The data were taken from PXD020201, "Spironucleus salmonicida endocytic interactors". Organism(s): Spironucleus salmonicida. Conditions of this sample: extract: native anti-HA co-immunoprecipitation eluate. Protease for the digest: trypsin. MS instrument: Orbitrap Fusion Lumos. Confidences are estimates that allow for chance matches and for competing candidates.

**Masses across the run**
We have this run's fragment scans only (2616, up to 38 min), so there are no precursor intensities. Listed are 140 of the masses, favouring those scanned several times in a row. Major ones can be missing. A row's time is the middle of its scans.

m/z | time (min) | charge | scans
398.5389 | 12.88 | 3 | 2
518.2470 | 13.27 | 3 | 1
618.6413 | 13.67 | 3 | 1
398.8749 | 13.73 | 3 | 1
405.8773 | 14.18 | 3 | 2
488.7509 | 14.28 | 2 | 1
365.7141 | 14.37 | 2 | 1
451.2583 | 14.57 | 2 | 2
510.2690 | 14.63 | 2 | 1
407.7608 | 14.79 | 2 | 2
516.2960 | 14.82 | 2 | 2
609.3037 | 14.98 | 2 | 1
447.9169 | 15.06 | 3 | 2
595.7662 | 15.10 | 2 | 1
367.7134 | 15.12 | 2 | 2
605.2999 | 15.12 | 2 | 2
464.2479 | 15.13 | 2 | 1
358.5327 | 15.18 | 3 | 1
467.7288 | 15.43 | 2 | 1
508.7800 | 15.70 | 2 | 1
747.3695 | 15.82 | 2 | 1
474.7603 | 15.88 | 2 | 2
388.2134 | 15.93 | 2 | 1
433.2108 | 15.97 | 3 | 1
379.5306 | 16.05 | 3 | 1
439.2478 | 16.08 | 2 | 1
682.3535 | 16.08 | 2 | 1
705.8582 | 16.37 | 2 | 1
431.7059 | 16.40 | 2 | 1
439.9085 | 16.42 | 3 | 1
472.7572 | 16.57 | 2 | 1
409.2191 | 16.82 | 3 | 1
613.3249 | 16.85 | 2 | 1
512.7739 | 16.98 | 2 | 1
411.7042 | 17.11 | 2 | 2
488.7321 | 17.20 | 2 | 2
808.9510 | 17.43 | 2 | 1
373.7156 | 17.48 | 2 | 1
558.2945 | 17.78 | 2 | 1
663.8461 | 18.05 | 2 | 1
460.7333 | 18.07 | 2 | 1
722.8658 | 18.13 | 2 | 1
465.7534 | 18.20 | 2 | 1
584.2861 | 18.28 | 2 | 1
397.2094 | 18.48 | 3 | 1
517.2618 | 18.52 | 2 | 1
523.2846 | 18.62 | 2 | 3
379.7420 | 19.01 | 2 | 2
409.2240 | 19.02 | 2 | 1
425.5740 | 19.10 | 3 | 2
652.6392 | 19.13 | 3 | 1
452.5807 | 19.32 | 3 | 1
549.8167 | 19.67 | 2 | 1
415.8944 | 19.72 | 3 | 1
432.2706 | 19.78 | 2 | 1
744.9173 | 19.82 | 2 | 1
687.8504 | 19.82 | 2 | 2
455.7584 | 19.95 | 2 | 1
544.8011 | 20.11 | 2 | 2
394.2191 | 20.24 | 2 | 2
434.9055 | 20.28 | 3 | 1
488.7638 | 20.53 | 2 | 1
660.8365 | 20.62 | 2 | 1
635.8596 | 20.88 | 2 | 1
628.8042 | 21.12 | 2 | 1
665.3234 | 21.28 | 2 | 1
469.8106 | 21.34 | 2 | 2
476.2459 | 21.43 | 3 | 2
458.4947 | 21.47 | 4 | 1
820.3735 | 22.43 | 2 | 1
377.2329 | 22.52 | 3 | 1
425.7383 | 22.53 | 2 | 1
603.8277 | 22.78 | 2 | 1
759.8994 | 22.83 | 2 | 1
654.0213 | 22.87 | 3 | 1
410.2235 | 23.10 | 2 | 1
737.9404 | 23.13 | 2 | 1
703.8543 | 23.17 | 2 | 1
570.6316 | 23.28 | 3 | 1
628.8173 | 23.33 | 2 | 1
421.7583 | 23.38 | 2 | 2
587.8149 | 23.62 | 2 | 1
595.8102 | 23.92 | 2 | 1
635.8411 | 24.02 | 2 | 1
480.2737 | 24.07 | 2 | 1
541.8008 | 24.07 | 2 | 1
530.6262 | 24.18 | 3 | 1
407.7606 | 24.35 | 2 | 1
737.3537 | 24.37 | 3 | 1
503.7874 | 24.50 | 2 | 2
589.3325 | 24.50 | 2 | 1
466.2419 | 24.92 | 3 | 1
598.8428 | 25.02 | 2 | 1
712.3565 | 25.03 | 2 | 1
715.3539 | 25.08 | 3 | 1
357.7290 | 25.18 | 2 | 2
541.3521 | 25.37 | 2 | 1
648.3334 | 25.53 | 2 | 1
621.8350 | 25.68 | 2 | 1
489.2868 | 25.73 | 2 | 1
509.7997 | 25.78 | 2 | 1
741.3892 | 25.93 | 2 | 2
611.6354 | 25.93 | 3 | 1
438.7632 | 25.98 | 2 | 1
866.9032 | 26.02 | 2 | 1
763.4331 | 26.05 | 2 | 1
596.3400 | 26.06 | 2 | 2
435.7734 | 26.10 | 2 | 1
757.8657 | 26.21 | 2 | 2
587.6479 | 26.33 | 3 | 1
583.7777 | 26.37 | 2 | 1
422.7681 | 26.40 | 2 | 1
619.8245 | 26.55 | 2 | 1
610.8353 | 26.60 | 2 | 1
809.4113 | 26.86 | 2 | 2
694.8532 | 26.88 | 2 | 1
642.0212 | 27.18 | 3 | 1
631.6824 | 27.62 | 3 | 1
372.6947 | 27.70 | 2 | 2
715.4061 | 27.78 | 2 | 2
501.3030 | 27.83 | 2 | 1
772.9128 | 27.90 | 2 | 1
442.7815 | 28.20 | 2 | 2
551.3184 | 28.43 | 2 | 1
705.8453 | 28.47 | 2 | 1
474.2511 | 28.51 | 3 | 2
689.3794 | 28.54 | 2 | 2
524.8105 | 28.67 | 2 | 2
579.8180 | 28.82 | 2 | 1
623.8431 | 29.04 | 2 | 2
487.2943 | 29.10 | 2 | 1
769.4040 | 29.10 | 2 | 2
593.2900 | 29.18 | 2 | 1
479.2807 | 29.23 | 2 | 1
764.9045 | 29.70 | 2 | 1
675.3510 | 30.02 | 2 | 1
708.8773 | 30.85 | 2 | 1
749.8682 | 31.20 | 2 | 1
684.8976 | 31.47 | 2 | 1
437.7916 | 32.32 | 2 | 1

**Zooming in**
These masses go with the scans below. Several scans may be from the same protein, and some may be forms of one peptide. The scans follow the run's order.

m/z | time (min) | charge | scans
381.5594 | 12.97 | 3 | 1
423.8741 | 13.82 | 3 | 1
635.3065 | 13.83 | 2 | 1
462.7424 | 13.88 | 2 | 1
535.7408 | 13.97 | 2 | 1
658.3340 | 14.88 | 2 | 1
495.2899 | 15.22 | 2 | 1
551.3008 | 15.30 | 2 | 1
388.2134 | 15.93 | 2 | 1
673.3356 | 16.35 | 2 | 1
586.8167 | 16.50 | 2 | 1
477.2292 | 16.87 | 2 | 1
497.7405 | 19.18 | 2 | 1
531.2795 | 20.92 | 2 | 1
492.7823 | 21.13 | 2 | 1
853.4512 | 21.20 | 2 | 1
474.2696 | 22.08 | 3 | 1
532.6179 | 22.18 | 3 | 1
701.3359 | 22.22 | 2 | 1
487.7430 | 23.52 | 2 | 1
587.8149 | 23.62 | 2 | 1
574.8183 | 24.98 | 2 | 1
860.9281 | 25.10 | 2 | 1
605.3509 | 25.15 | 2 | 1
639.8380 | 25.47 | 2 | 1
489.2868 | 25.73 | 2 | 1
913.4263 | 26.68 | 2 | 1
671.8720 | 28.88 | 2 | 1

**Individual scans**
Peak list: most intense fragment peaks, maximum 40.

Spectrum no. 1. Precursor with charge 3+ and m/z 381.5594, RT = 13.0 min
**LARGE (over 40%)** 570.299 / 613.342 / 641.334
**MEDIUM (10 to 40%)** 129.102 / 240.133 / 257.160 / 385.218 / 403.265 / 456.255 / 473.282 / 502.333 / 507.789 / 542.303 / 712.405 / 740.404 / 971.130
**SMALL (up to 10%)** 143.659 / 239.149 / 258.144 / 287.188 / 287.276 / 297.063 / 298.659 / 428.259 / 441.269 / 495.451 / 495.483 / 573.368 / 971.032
Fragment assignments:
ion	m/z
y3+ +KQK	403.265
y4+ +V	502.333
y5+ +A	573.368
y5++	287.188
b3+ +IRD	385.218
b4+ +A	456.255
b5+ +N	570.299
b6+ +A	641.334
b7+ +V	740.404
y1-H2O+	129.102
y2-H2O+	257.160
y2-NH3+	258.144
a4+	428.259
a5+	542.303
a6+	613.342
a7+	712.405
Match: IRDANAVKQK, 0.99

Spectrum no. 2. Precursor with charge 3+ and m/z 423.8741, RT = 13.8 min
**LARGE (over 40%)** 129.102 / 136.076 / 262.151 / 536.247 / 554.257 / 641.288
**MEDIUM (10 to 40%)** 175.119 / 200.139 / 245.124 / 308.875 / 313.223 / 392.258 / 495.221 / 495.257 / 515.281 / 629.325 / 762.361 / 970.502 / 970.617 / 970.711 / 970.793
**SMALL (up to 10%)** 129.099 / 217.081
Fragment assignments:
ion	m/z
y1+ +R	175.119
y2+ +S	262.151
y4+ +EY	554.257
y5+ +S	641.288
b2+ +AK	200.139
b3+ +I	313.223
b5+ +SD	515.281
b6+ +N	629.325
y2-NH3+	245.124
y4-H2O+	536.247
SE internal	217.081
Imm-Y	136.076
Match: AKISDNSEYSR, 0.99

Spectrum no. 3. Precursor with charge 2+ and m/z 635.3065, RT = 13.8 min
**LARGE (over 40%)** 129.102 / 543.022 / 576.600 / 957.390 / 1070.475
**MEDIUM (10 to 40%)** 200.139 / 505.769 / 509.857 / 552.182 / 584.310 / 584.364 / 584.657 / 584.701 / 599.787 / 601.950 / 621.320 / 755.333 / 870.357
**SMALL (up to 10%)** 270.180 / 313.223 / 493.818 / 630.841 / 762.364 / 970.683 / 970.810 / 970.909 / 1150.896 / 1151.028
Fragment assignments:
ion	m/z
y6+	755.333
y7+ +D	870.357
y8+ +S	957.390
y9+ +I	1070.475
y10++ +K	599.787
b2+ +AK	200.139
b3+ +I	313.223
Match: AKISDNSEYSR, 0.99

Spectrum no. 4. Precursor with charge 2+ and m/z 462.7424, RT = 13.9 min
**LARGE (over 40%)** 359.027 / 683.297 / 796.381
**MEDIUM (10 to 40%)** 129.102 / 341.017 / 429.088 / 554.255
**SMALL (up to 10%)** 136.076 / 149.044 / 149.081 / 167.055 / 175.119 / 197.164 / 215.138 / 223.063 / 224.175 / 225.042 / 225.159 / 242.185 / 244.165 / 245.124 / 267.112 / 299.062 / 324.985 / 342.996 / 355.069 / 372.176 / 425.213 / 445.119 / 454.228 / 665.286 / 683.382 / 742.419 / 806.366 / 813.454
Fragment assignments:
ion	m/z
y1+ +R	175.119
y3+ +YS	425.213
y4+ +E	554.255
y5+ +E	683.297
y6+ +L	796.381
b2+ +KL	242.185
y2-NH3+	245.124
y5-H2O+	665.286
b2-H2O+	224.175
b2-NH3+	225.159
prec-NH3++	454.228
LEE internal	372.176
Imm-Y	136.076
Match: KLEEYSR, 0.99

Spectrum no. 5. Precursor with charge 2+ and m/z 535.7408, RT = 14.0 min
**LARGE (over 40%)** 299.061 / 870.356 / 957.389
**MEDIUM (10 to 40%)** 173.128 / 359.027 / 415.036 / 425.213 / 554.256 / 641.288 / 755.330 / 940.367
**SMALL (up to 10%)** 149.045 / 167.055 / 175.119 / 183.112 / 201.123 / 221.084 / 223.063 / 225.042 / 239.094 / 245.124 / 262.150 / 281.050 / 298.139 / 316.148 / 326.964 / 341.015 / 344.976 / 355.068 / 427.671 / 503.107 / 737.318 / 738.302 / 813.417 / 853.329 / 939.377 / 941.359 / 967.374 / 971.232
Against scan 3, this peptide measures about 199.13 Da lighter. Recurring here: that scan's y6+, y7+ and y8+.
Fragment assignments:
ion	m/z
y1+ +R	175.119
y2+ +S	262.150
y3+ +Y	425.213
y4+ +E	554.256
y5+ +S	641.288
y6+ +N	755.330
y7+ +D	870.356
y8+ +S	957.389
b2+ +IS	201.123
b3+ +D	316.148
y2-NH3+	245.124
y6-H2O+	737.318
y6-NH3+	738.302
y7-NH3+	853.329
y8-H2O+	939.377
y8-NH3+	940.367
b2-H2O+	183.112
b3-H2O+	298.139
a2+	173.128
Match: ISDNSEYSR, 0.99

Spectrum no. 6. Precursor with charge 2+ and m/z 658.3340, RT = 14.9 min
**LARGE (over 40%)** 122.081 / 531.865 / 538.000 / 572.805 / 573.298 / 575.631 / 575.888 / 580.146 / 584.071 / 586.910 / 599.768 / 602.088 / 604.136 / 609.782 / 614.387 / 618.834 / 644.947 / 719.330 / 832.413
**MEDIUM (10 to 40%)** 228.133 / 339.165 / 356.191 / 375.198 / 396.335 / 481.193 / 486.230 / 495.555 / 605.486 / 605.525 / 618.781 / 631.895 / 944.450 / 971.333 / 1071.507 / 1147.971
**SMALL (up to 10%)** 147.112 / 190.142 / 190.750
Fragment assignments:
ion	m/z
y1+ +K	147.112
y3+ +NN	375.198
y6+ +TDQ	719.330
y7+ +L	832.413
b2+ +LN	228.133
b3+ +Q	356.191
y4-NH3+	486.230
y9-NH3+	1071.507
b3-NH3+	339.165
Match: LNQQLTDQNNK, 0.99

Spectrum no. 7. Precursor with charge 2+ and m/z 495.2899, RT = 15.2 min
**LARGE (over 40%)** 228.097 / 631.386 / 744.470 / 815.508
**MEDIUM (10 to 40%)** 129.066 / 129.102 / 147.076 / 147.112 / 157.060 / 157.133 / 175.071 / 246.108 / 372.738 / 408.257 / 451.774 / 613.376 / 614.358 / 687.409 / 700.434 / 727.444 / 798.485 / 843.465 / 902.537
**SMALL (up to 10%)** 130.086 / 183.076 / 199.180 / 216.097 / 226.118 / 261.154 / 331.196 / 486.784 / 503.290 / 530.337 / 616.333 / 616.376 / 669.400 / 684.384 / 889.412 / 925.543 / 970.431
Fragment assignments:
ion	m/z
y1+ +K	147.112
y2+ +N	261.154
y4+ +RL	530.337
y5+ +T	631.386
y6+ +I	744.470
y6++	372.738
y7+ +A	815.508
y7++	408.257
y8+ +S	902.537
y8++	451.774
b2+ +SS	175.071
b3+ +A	246.108
b6+ +ITR	616.333
b8+ +LN	843.465
y1-H2O+	129.102
y1-NH3+	130.086
y5-H2O+	613.376
y5-NH3+	614.358
y6-NH3+	727.444
y7-NH3+	798.485
b2-H2O+	157.060
b3-H2O+	228.097
a2+	147.076
Match: SSAITRLNK, 0.99

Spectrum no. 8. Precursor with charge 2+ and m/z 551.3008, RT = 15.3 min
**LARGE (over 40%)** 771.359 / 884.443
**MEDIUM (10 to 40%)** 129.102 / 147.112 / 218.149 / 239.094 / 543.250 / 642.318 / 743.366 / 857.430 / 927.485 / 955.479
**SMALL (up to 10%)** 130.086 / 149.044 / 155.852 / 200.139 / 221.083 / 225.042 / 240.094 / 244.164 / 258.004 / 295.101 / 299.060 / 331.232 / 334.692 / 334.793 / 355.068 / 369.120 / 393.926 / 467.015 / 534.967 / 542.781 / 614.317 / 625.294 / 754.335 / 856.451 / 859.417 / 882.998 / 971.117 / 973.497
Fragment assignments:
ion	m/z
y1+ +K	147.112
y2+ +A	218.149
y3+ +I	331.232
b4+	543.250
b5+ +V	642.318
b6+ +E	771.359
b7+ +I	884.443
b8+ +A	955.479
y1-H2O+	129.102
y1-NH3+	130.086
y2-H2O+	200.139
b5-NH3+	625.294
b6-NH3+	754.335
a6+	743.366
a7+	856.451
a8+	927.485
prec-NH3++	542.781
Match: RQEEVEIAK, 0.85

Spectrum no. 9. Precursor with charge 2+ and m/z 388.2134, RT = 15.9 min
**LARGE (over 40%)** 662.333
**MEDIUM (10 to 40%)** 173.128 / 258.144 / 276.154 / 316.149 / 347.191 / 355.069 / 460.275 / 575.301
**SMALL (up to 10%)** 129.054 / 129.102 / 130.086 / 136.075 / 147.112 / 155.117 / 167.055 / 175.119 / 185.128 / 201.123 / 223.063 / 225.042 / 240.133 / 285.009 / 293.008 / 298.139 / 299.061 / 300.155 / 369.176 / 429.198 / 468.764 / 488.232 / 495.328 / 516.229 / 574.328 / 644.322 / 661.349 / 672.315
Fragment assignments:
ion	m/z
y1+ +K	147.112
y2+ +E	276.154
y3+ +A	347.191
y4+ +L	460.275
y5+ +D	575.301
y6+ +S	662.333
b2+ +LS	201.123
b3+ +D	316.149
y1-H2O+	129.102
y1-NH3+	130.086
y2-H2O+	258.144
y6-H2O+	644.322
b3-H2O+	298.139
a2+	173.128
LA internal	185.128
DLA internal	300.155
DLAE internal	429.198
Match: LSDLAEK, 0.99

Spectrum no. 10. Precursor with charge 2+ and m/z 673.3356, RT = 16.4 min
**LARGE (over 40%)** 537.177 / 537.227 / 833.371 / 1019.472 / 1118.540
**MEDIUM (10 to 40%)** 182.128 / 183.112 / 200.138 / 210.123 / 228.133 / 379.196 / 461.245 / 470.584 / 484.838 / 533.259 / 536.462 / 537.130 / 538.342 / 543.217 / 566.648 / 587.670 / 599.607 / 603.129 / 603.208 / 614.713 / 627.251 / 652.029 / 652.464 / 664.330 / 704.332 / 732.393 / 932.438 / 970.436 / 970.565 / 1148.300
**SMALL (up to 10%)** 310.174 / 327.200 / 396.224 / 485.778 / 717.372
Fragment assignments:
ion	m/z
y4+	461.245
y6+ +QD	704.332
y7+ +E	833.371
y8+ +V	932.438
y9+ +S	1019.472
y10+ +V	1118.540
b2+ +QV	228.133
b3+ +V	327.200
b2-H2O+	210.123
b3-NH3+	310.174
b4-H2O+	396.224
a2+	200.138
prec-H2O++	664.330
Match: QVVSVEQDQASR, 0.99

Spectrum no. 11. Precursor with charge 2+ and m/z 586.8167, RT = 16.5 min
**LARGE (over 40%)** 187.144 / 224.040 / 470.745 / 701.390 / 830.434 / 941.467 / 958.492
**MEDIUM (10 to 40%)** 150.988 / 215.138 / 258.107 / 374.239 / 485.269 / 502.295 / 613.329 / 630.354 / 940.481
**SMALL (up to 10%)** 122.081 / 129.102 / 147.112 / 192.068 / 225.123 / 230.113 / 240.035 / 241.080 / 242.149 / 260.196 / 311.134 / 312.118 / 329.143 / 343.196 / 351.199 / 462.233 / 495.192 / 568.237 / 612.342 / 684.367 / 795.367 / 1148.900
Fragment assignments:
ion	m/z
y1+ +K	147.112
y2+ +L	260.196
y3+ +N	374.239
y4+ +Q	502.295
y5+ +Q	630.354
y6+ +A	701.390
y6++	351.199
y7+ +E	830.434
y8+ +Q	958.492
b2+ +TL	215.138
b3+ +Q	343.196
y1-H2O+	129.102
y4-NH3+	485.269
y5-NH3+	613.329
y6-NH3+	684.367
y8-H2O+	940.481
y8-NH3+	941.467
y8-H2O++	470.745
a2+	187.144
QE-CO internal	230.113
LQ internal	242.149
QE internal	258.107
QEA-H2O internal	311.134
QEA internal	329.143
Match: TLQEAQQNLK, 0.99

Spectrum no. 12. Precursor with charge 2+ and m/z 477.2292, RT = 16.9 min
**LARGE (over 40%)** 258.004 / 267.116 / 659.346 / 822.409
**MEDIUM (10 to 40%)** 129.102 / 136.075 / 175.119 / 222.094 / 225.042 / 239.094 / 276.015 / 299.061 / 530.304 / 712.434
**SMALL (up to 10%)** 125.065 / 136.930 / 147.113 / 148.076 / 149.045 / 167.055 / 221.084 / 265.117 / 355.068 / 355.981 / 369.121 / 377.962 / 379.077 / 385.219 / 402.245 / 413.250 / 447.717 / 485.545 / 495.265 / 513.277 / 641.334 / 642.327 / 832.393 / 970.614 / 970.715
Fragment assignments:
ion	m/z
y1+ +R	175.119
y3+ +NL	402.245
y4+ +Q	530.304
y5+ +E	659.346
y6+ +Y	822.409
y3-NH3+	385.219
y4-NH3+	513.277
y5-H2O+	641.334
a2+	267.116
Imm-Y	136.075
Match: MYEQNLR, 0.95

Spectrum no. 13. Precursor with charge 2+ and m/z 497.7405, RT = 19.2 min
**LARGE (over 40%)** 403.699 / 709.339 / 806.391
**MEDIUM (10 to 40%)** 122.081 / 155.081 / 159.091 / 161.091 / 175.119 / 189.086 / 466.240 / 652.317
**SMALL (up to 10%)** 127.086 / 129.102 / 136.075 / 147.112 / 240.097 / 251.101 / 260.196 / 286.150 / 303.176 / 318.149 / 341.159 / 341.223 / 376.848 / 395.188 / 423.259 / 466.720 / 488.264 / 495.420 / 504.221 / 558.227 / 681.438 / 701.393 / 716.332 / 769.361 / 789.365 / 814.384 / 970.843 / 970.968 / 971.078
Fragment assignments:
ion	m/z
y1+ +R	175.119
y2+ +Q	303.176
y3+ +Y	466.240
y4+ +W	652.317
y5+ +G	709.339
y6+ +P	806.391
y6++	403.699
b2+ +TS	189.086
y2-NH3+	286.150
y4-NH3++	318.149
y6-NH3+	789.365
y6-NH3++	395.188
a2+	161.091
PG-CO internal	127.086
PG internal	155.081
PGW internal	341.159
PGWY internal	504.221
Imm-Y	136.075
Imm-W	159.091
Match: TSPGWYQR, 0.99

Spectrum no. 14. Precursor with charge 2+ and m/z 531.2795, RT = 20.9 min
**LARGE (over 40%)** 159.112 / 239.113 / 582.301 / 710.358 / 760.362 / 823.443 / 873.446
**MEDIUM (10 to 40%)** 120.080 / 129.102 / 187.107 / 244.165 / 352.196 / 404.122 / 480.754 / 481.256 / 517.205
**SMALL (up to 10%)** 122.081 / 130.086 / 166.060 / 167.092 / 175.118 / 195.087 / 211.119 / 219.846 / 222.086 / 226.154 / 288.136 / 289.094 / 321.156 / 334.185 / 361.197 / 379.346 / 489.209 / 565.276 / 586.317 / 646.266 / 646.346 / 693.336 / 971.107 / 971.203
Fragment assignments:
ion	m/z
y1+ +R	175.118
y4+ +PFY	582.301
y5+ +Q	710.358
y6+ +L	823.443
y7++ +H	480.754
b2+ +TH	239.113
b3+ +L	352.196
y2-NH3+	321.156
y4-NH3+	565.276
y5-NH3+	693.336
b3-H2O+	334.185
a2+	211.119
Imm-F	120.080
y7++ isotope	481.256
Match: THLQPFYR, 0.99

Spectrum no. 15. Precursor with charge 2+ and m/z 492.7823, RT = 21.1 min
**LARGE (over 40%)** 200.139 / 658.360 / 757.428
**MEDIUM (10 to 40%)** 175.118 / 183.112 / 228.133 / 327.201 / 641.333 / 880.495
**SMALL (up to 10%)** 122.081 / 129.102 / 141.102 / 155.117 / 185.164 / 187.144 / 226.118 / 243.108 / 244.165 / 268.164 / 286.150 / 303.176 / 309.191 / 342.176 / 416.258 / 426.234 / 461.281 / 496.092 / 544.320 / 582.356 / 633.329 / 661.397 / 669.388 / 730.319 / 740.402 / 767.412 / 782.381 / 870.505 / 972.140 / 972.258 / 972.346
Fragment assignments:
ion	m/z
y1+ +R	175.118
y2+ +Q	303.176
y3+ +L	416.258
y4+ +Q	544.320
y5+ +N	658.360
y6+ +V	757.428
y7+ +L	870.505
b2+ +NL	228.133
b3+ +V	327.201
y2-NH3+	286.150
y5-NH3+	641.333
y6-NH3+	740.402
b3-H2O+	309.191
a2+	200.139
NQ internal	243.108
VNQ internal	342.176
Match: NLVNQLQR, 0.99

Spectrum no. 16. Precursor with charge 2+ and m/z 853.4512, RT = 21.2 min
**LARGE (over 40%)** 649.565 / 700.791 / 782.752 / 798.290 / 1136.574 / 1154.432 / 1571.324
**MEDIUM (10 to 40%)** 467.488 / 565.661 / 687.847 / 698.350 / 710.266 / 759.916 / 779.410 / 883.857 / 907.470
Fragment assignments:
ion	m/z
y7+	779.410
y8+ +Q	907.470
y10+ +TQ	1136.574
y12-H2O++	687.847
Match: ISIQQTQQTTSETLK, 0.60

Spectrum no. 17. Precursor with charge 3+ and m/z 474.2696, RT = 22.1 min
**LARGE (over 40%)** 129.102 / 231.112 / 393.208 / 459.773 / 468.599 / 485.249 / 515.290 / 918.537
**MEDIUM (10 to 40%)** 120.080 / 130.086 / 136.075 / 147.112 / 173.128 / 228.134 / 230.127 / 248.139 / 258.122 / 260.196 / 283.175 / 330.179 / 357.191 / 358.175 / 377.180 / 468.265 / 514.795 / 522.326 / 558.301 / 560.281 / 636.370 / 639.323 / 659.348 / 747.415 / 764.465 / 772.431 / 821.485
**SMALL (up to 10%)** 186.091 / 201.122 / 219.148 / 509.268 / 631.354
Fragment assignments:
ion	m/z
y1+ +K	147.112
y2+ +L	260.196
y4+ +YV	522.326
y5+ +N	636.370
y6+ +K	764.465
y7+ +G	821.485
y8+ +P	918.537
y8++	459.773
y1-H2O+	129.102
y1-NH3+	130.086
y9-NH3++	515.290
b2-H2O+	258.122
b3-H2O+	357.191
b3-NH3+	358.175
b4-H2O+	485.249
b6-H2O+	639.323
a2+	248.139
prec-H2O+++	468.265
VQ internal	228.134
PGK internal	283.175
NYV internal	377.180
PGKNY internal	560.281
PGKNYV internal	659.348
Imm-F	120.080
Imm-Y	136.075
prec-H2O+++ isotope	468.599
Match: QFVQPGKNYVLK, 0.99

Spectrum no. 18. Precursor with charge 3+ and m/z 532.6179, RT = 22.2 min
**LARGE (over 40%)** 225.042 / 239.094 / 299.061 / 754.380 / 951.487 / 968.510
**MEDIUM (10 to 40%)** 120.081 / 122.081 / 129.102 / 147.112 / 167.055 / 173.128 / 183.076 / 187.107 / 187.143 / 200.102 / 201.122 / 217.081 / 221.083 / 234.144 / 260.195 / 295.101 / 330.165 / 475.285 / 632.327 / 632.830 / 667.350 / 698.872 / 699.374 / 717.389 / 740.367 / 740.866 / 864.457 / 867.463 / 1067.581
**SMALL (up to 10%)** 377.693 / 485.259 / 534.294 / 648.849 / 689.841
Fragment assignments:
ion	m/z
y1+ +K	147.112
y5+	667.350
y6+ +S	754.380
y6++	377.693
y7+ +L	867.463
y8+ +T	968.510
y9+ +V	1067.581
y9++	534.294
y12++ +TDL	698.872
b2+ +AQ	200.102
y1-H2O+	129.102
y8-NH3+	951.487
b2-NH3+	183.076
TDL internal	330.165
y12++ isotope	699.374
Match: AQTDLVTLSSNYRK, 0.99

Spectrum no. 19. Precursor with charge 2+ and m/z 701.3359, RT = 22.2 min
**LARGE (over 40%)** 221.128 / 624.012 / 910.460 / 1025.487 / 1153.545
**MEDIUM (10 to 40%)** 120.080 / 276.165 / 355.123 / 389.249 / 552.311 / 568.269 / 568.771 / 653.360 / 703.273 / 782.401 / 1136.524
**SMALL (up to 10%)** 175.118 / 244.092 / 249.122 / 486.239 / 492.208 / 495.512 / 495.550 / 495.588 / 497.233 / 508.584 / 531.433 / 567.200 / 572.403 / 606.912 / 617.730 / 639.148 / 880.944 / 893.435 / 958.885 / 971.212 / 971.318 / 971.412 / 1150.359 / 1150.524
Fragment assignments:
ion	m/z
y1+ +R	175.118
y2+ +T	276.165
y3+ +L	389.249
y4+ +Y	552.311
y5+ +T	653.360
y6+ +E	782.401
y7+ +Q	910.460
y8+ +D	1025.487
y9+ +Q	1153.545
b2+ +TF	249.122
b4+ +QD	492.208
y7-NH3+	893.435
y9-NH3+	1136.524
y9-H2O++	568.269
a2+	221.128
QD internal	244.092
Imm-F	120.080
Match: TFQDQETYLTR, 0.99

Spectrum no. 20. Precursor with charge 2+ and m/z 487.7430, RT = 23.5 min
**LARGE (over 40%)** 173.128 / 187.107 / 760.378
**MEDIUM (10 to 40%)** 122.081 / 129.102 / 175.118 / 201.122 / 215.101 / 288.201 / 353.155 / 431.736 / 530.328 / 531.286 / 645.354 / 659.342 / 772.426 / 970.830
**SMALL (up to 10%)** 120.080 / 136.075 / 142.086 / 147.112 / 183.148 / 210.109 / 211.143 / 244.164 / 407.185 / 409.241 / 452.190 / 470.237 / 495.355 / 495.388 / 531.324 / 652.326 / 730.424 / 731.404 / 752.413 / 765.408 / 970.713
Fragment assignments:
ion	m/z
y1+ +R	175.118
y2+ +L	288.201
y4+ +LE	530.328
y5+ +D	645.354
y6+ +D	760.378
b2+ +DV	215.101
a2+	187.107
Match: DVDDLELR, 0.90

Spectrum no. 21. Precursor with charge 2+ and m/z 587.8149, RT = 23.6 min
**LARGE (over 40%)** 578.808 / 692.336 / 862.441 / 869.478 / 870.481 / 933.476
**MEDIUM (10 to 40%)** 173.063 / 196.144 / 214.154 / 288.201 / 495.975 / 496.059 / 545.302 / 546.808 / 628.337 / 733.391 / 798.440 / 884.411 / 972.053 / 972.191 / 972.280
Fragment assignments:
ion	m/z
y2+ +LR	288.201
y4+ +QE	545.302
y5+ +M[+15.9949]	692.336
y7+ +GL	862.441
y8+ +A	933.476
y5-CH4SO+	628.337
y7-CH4SO+	798.440
y8-CH4SO+	869.478
a2+	214.154
prec-H2O++	578.808
y8-CH4SO+ isotope	870.481
Match: QLAGLM[+15.9949]QELR, 0.95

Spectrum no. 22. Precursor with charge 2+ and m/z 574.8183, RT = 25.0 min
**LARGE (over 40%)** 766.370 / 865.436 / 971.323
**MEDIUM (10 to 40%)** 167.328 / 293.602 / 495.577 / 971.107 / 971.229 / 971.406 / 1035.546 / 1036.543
Fragment assignments:
ion	m/z
y7+	766.370
y8+ +V	865.436
y10+ +GI	1035.546
y10+ isotope	1036.543
Match: LGIVTNAGFEK, 0.90

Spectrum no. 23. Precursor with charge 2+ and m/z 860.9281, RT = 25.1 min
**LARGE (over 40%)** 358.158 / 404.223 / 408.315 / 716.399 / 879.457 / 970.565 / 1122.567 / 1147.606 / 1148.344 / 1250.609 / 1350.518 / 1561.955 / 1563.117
Fragment assignments:
ion	m/z
y4+	404.223
y7+ +AQL	716.399
y8+ +Y	879.457
y11+ +EQN	1250.609
b3+ +IDE	358.158
Match: IDELEQNYAQLSAAR, 0.90

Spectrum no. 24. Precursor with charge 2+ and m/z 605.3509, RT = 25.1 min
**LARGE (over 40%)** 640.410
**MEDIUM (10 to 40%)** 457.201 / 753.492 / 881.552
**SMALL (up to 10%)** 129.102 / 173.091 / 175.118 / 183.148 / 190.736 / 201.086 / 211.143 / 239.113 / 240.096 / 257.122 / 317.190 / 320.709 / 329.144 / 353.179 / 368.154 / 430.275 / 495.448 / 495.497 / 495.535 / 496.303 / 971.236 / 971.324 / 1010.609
Fragment assignments:
ion	m/z
y1+ +R	175.118
y3+ +AA	317.190
y4+ +I	430.275
y6+ +PI	640.410
y6++	320.709
y7+ +I	753.492
y8+ +Q	881.552
b2+ +AE	201.086
b3+ +Q	329.144
b4+ +Q	457.201
a2+	173.091
IP-CO internal	183.148
IP internal	211.143
QQ internal	257.122
Match: AEQQIPIIAAR, 0.99

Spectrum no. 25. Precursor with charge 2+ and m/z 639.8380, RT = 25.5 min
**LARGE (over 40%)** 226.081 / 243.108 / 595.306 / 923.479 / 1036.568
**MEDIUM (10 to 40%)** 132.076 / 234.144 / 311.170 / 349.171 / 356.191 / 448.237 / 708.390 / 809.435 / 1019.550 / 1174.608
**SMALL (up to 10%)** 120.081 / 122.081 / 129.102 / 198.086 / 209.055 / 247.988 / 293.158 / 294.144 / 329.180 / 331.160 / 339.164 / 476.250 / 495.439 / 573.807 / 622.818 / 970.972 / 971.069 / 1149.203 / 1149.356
Fragment assignments:
ion	m/z
y2+ +SK	234.144
y3+ +D	349.171
y4+ +V	448.237
y5+ +F	595.306
y6+ +I	708.390
y7+ +T	809.435
y8+ +N	923.479
y9+ +I	1036.568
b2+ +NQ	243.108
b3+ +I	356.191
y1-H2O+	129.102
y3-H2O+	331.160
y10-H2O++	573.807
b2-NH3+	226.081
b3-NH3+	339.164
INT-H2O internal	311.170
INT internal	329.180
NTIF internal	476.250
Imm-F	120.081
Match: NQINTIFVDSK, 0.99

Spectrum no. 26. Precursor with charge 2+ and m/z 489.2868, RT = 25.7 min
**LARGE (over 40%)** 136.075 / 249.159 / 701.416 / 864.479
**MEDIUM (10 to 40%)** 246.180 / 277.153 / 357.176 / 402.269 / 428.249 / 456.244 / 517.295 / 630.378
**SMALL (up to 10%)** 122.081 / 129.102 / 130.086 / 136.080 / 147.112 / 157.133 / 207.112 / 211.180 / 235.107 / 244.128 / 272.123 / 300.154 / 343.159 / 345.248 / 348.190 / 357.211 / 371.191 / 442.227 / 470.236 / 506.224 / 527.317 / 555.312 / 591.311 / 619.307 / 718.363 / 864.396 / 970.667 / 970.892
Fragment assignments:
ion	m/z
y1+ +K	147.112
y2+ +V	246.180
y3+ +V	345.248
y4+ +G	402.269
y5+ +D	517.295
y6+ +L	630.378
y7+ +A	701.416
y8+ +Y	864.479
b2+ +IY	277.153
b3+ +A	348.190
y1-H2O+	129.102
y1-NH3+	130.086
a2+	249.159
YA-CO internal	207.112
YA internal	235.107
DGV internal	272.123
ALD internal	300.154
ALDG internal	357.176
DGVV internal	371.191
Imm-Y	136.075
Match: IYALDGVVK, 0.99

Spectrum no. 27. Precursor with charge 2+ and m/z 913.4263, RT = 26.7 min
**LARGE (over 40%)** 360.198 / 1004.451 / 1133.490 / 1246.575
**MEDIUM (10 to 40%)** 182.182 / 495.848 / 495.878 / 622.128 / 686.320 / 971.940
Fragment assignments:
ion	m/z
y3+ +GQR	360.198
y6+ +PND	686.320
y9+ +GFN	1004.451
y10+ +E	1133.490
y11+ +I	1246.575
Match: VIGM[+15.9949]YIEGFNPNDGQR, 0.90

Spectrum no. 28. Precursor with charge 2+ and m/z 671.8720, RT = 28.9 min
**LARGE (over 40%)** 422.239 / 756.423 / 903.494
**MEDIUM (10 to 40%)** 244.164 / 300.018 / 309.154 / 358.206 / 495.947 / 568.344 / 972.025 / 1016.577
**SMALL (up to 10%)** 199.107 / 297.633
Fragment assignments:
ion	m/z
y2+ +PK	244.164
y3+ +N	358.206
y5+ +PL	568.344
y7+ +ST	756.423
y8+ +F	903.494
y9+ +L	1016.577
b4-H2O+	309.154
b5-H2O+	422.239
PT internal	199.107
Match: AGPTLFSTPLNPK, 0.99

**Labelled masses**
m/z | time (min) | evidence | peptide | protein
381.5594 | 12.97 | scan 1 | IRDANAVKQK | Trichohyalin-plectin-homology domain-containing protein (V6LTC8)
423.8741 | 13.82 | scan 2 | AKISDNSEYSR | Trichohyalin-plectin-homology domain-containing protein (V6LTC8)
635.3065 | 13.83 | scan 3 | AKISDNSEYSR | Trichohyalin-plectin-homology domain-containing protein (V6LTC8)
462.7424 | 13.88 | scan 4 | KLEEYSR | Coiled-coil protein (V6LRQ0)
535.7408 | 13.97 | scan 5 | ISDNSEYSR | Trichohyalin-plectin-homology domain-containing protein (V6LTC8)
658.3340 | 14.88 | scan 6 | LNQQLTDQNNK | Coiled-coil protein (V6LRQ0)
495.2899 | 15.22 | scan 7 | SSAITRLNK | Coiled-coil protein (V6LRQ0)
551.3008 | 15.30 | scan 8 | RQEEVEIAK | Trichohyalin-plectin-homology domain-containing protein (V6LTC8)
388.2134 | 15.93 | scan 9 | LSDLAEK | Acyl-CoA synthetase (V6LKT9)
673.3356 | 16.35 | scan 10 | QVVSVEQDQASR | Condensin II complex subunit H2 (V6LW92)
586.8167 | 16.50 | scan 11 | TLQEAQQNLK | Acyl-CoA synthetase (V6LKT9)
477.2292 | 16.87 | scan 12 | MYEQNLR | Acyl-CoA synthetase (V6LKT9)
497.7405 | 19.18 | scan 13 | TSPGWYQR | Acyl-CoA synthetase (V6LKT9)
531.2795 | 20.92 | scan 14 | THLQPFYR | Ubiquitin carboxyl-terminal hydrolase family protein (V6LSX1)
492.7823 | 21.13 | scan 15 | NLVNQLQR | Coiled-coil protein (V6LRQ0)
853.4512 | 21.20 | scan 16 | ISIQQTQQTTSETLK (uncertain) | Coiled-coil protein (V6LRQ0), if the peptide is right
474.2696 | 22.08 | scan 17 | QFVQPGKNYVLK | Acyl-CoA synthetase (V6LKT9)
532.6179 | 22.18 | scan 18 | AQTDLVTLSSNYRK | Coiled-coil protein (V6LRQ0)
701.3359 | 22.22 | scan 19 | TFQDQETYLTR | Coiled-coil protein (V6LRQ0)
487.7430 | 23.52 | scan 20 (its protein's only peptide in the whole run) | DVDDLELR | FYVE zinc finger domain-containing protein (V6LDP1) (rests on one peptide)
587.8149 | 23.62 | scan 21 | QLAGLM[+15.9949]QELR | Coiled-coil protein (V6LRQ0)
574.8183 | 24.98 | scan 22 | LGIVTNAGFEK | Acyl-CoA synthetase (V6LKT9)
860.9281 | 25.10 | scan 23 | IDELEQNYAQLSAAR | Coiled-coil protein (V6LRQ0)
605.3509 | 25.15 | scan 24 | AEQQIPIIAAR | Trichohyalin-plectin-homology domain-containing protein (V6LTC8)
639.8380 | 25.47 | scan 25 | NQINTIFVDSK | Acyl-CoA synthetase (V6LKT9)
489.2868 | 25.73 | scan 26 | IYALDGVVK | Acyl-CoA synthetase (V6LKT9)
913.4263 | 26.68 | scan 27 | VIGM[+15.9949]YIEGFNPNDGQR | Acyl-CoA synthetase (V6LKT9)
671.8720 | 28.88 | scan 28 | AGPTLFSTPLNPK | Condensin II complex subunit H2 (V6LW92)

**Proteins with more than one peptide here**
- Scans 1, 2, 3, 5, 8 and 24: 5 peptides of Trichohyalin-plectin-homology domain-containing protein (SS50377_12005, V6LTC8). These scans cover residues 114-133, 306-315 and 456-466 of its 498 residues.
- Scans 4, 6, 7, 15, 18, 19, 21 and 23: 8 peptides of Coiled-coil protein (SS50377_13614, V6LRQ0). These scans cover residues 41-51, 91-105, 198-208, 393-402, 475-490, 528-541 and 707-714 of its 804 residues. Scan 16 may belong here too.
- Scans 9, 11, 12, 13, 17, 22, 25, 26 and 27: 9 peptides of Acyl-CoA synthetase (SS50377_15002, V6LKT9). These scans cover residues 61-72, 177-184, 246-254, 336-345, 390-396, 427-437, 470-476, 532-547 and 631-641 of its 810 residues.
- Scans 10 and 28: 2 peptides of Condensin II complex subunit H2 (SS50377_10868, V6LW92). These scans cover residues 189-201 and 376-387 of its 504 residues.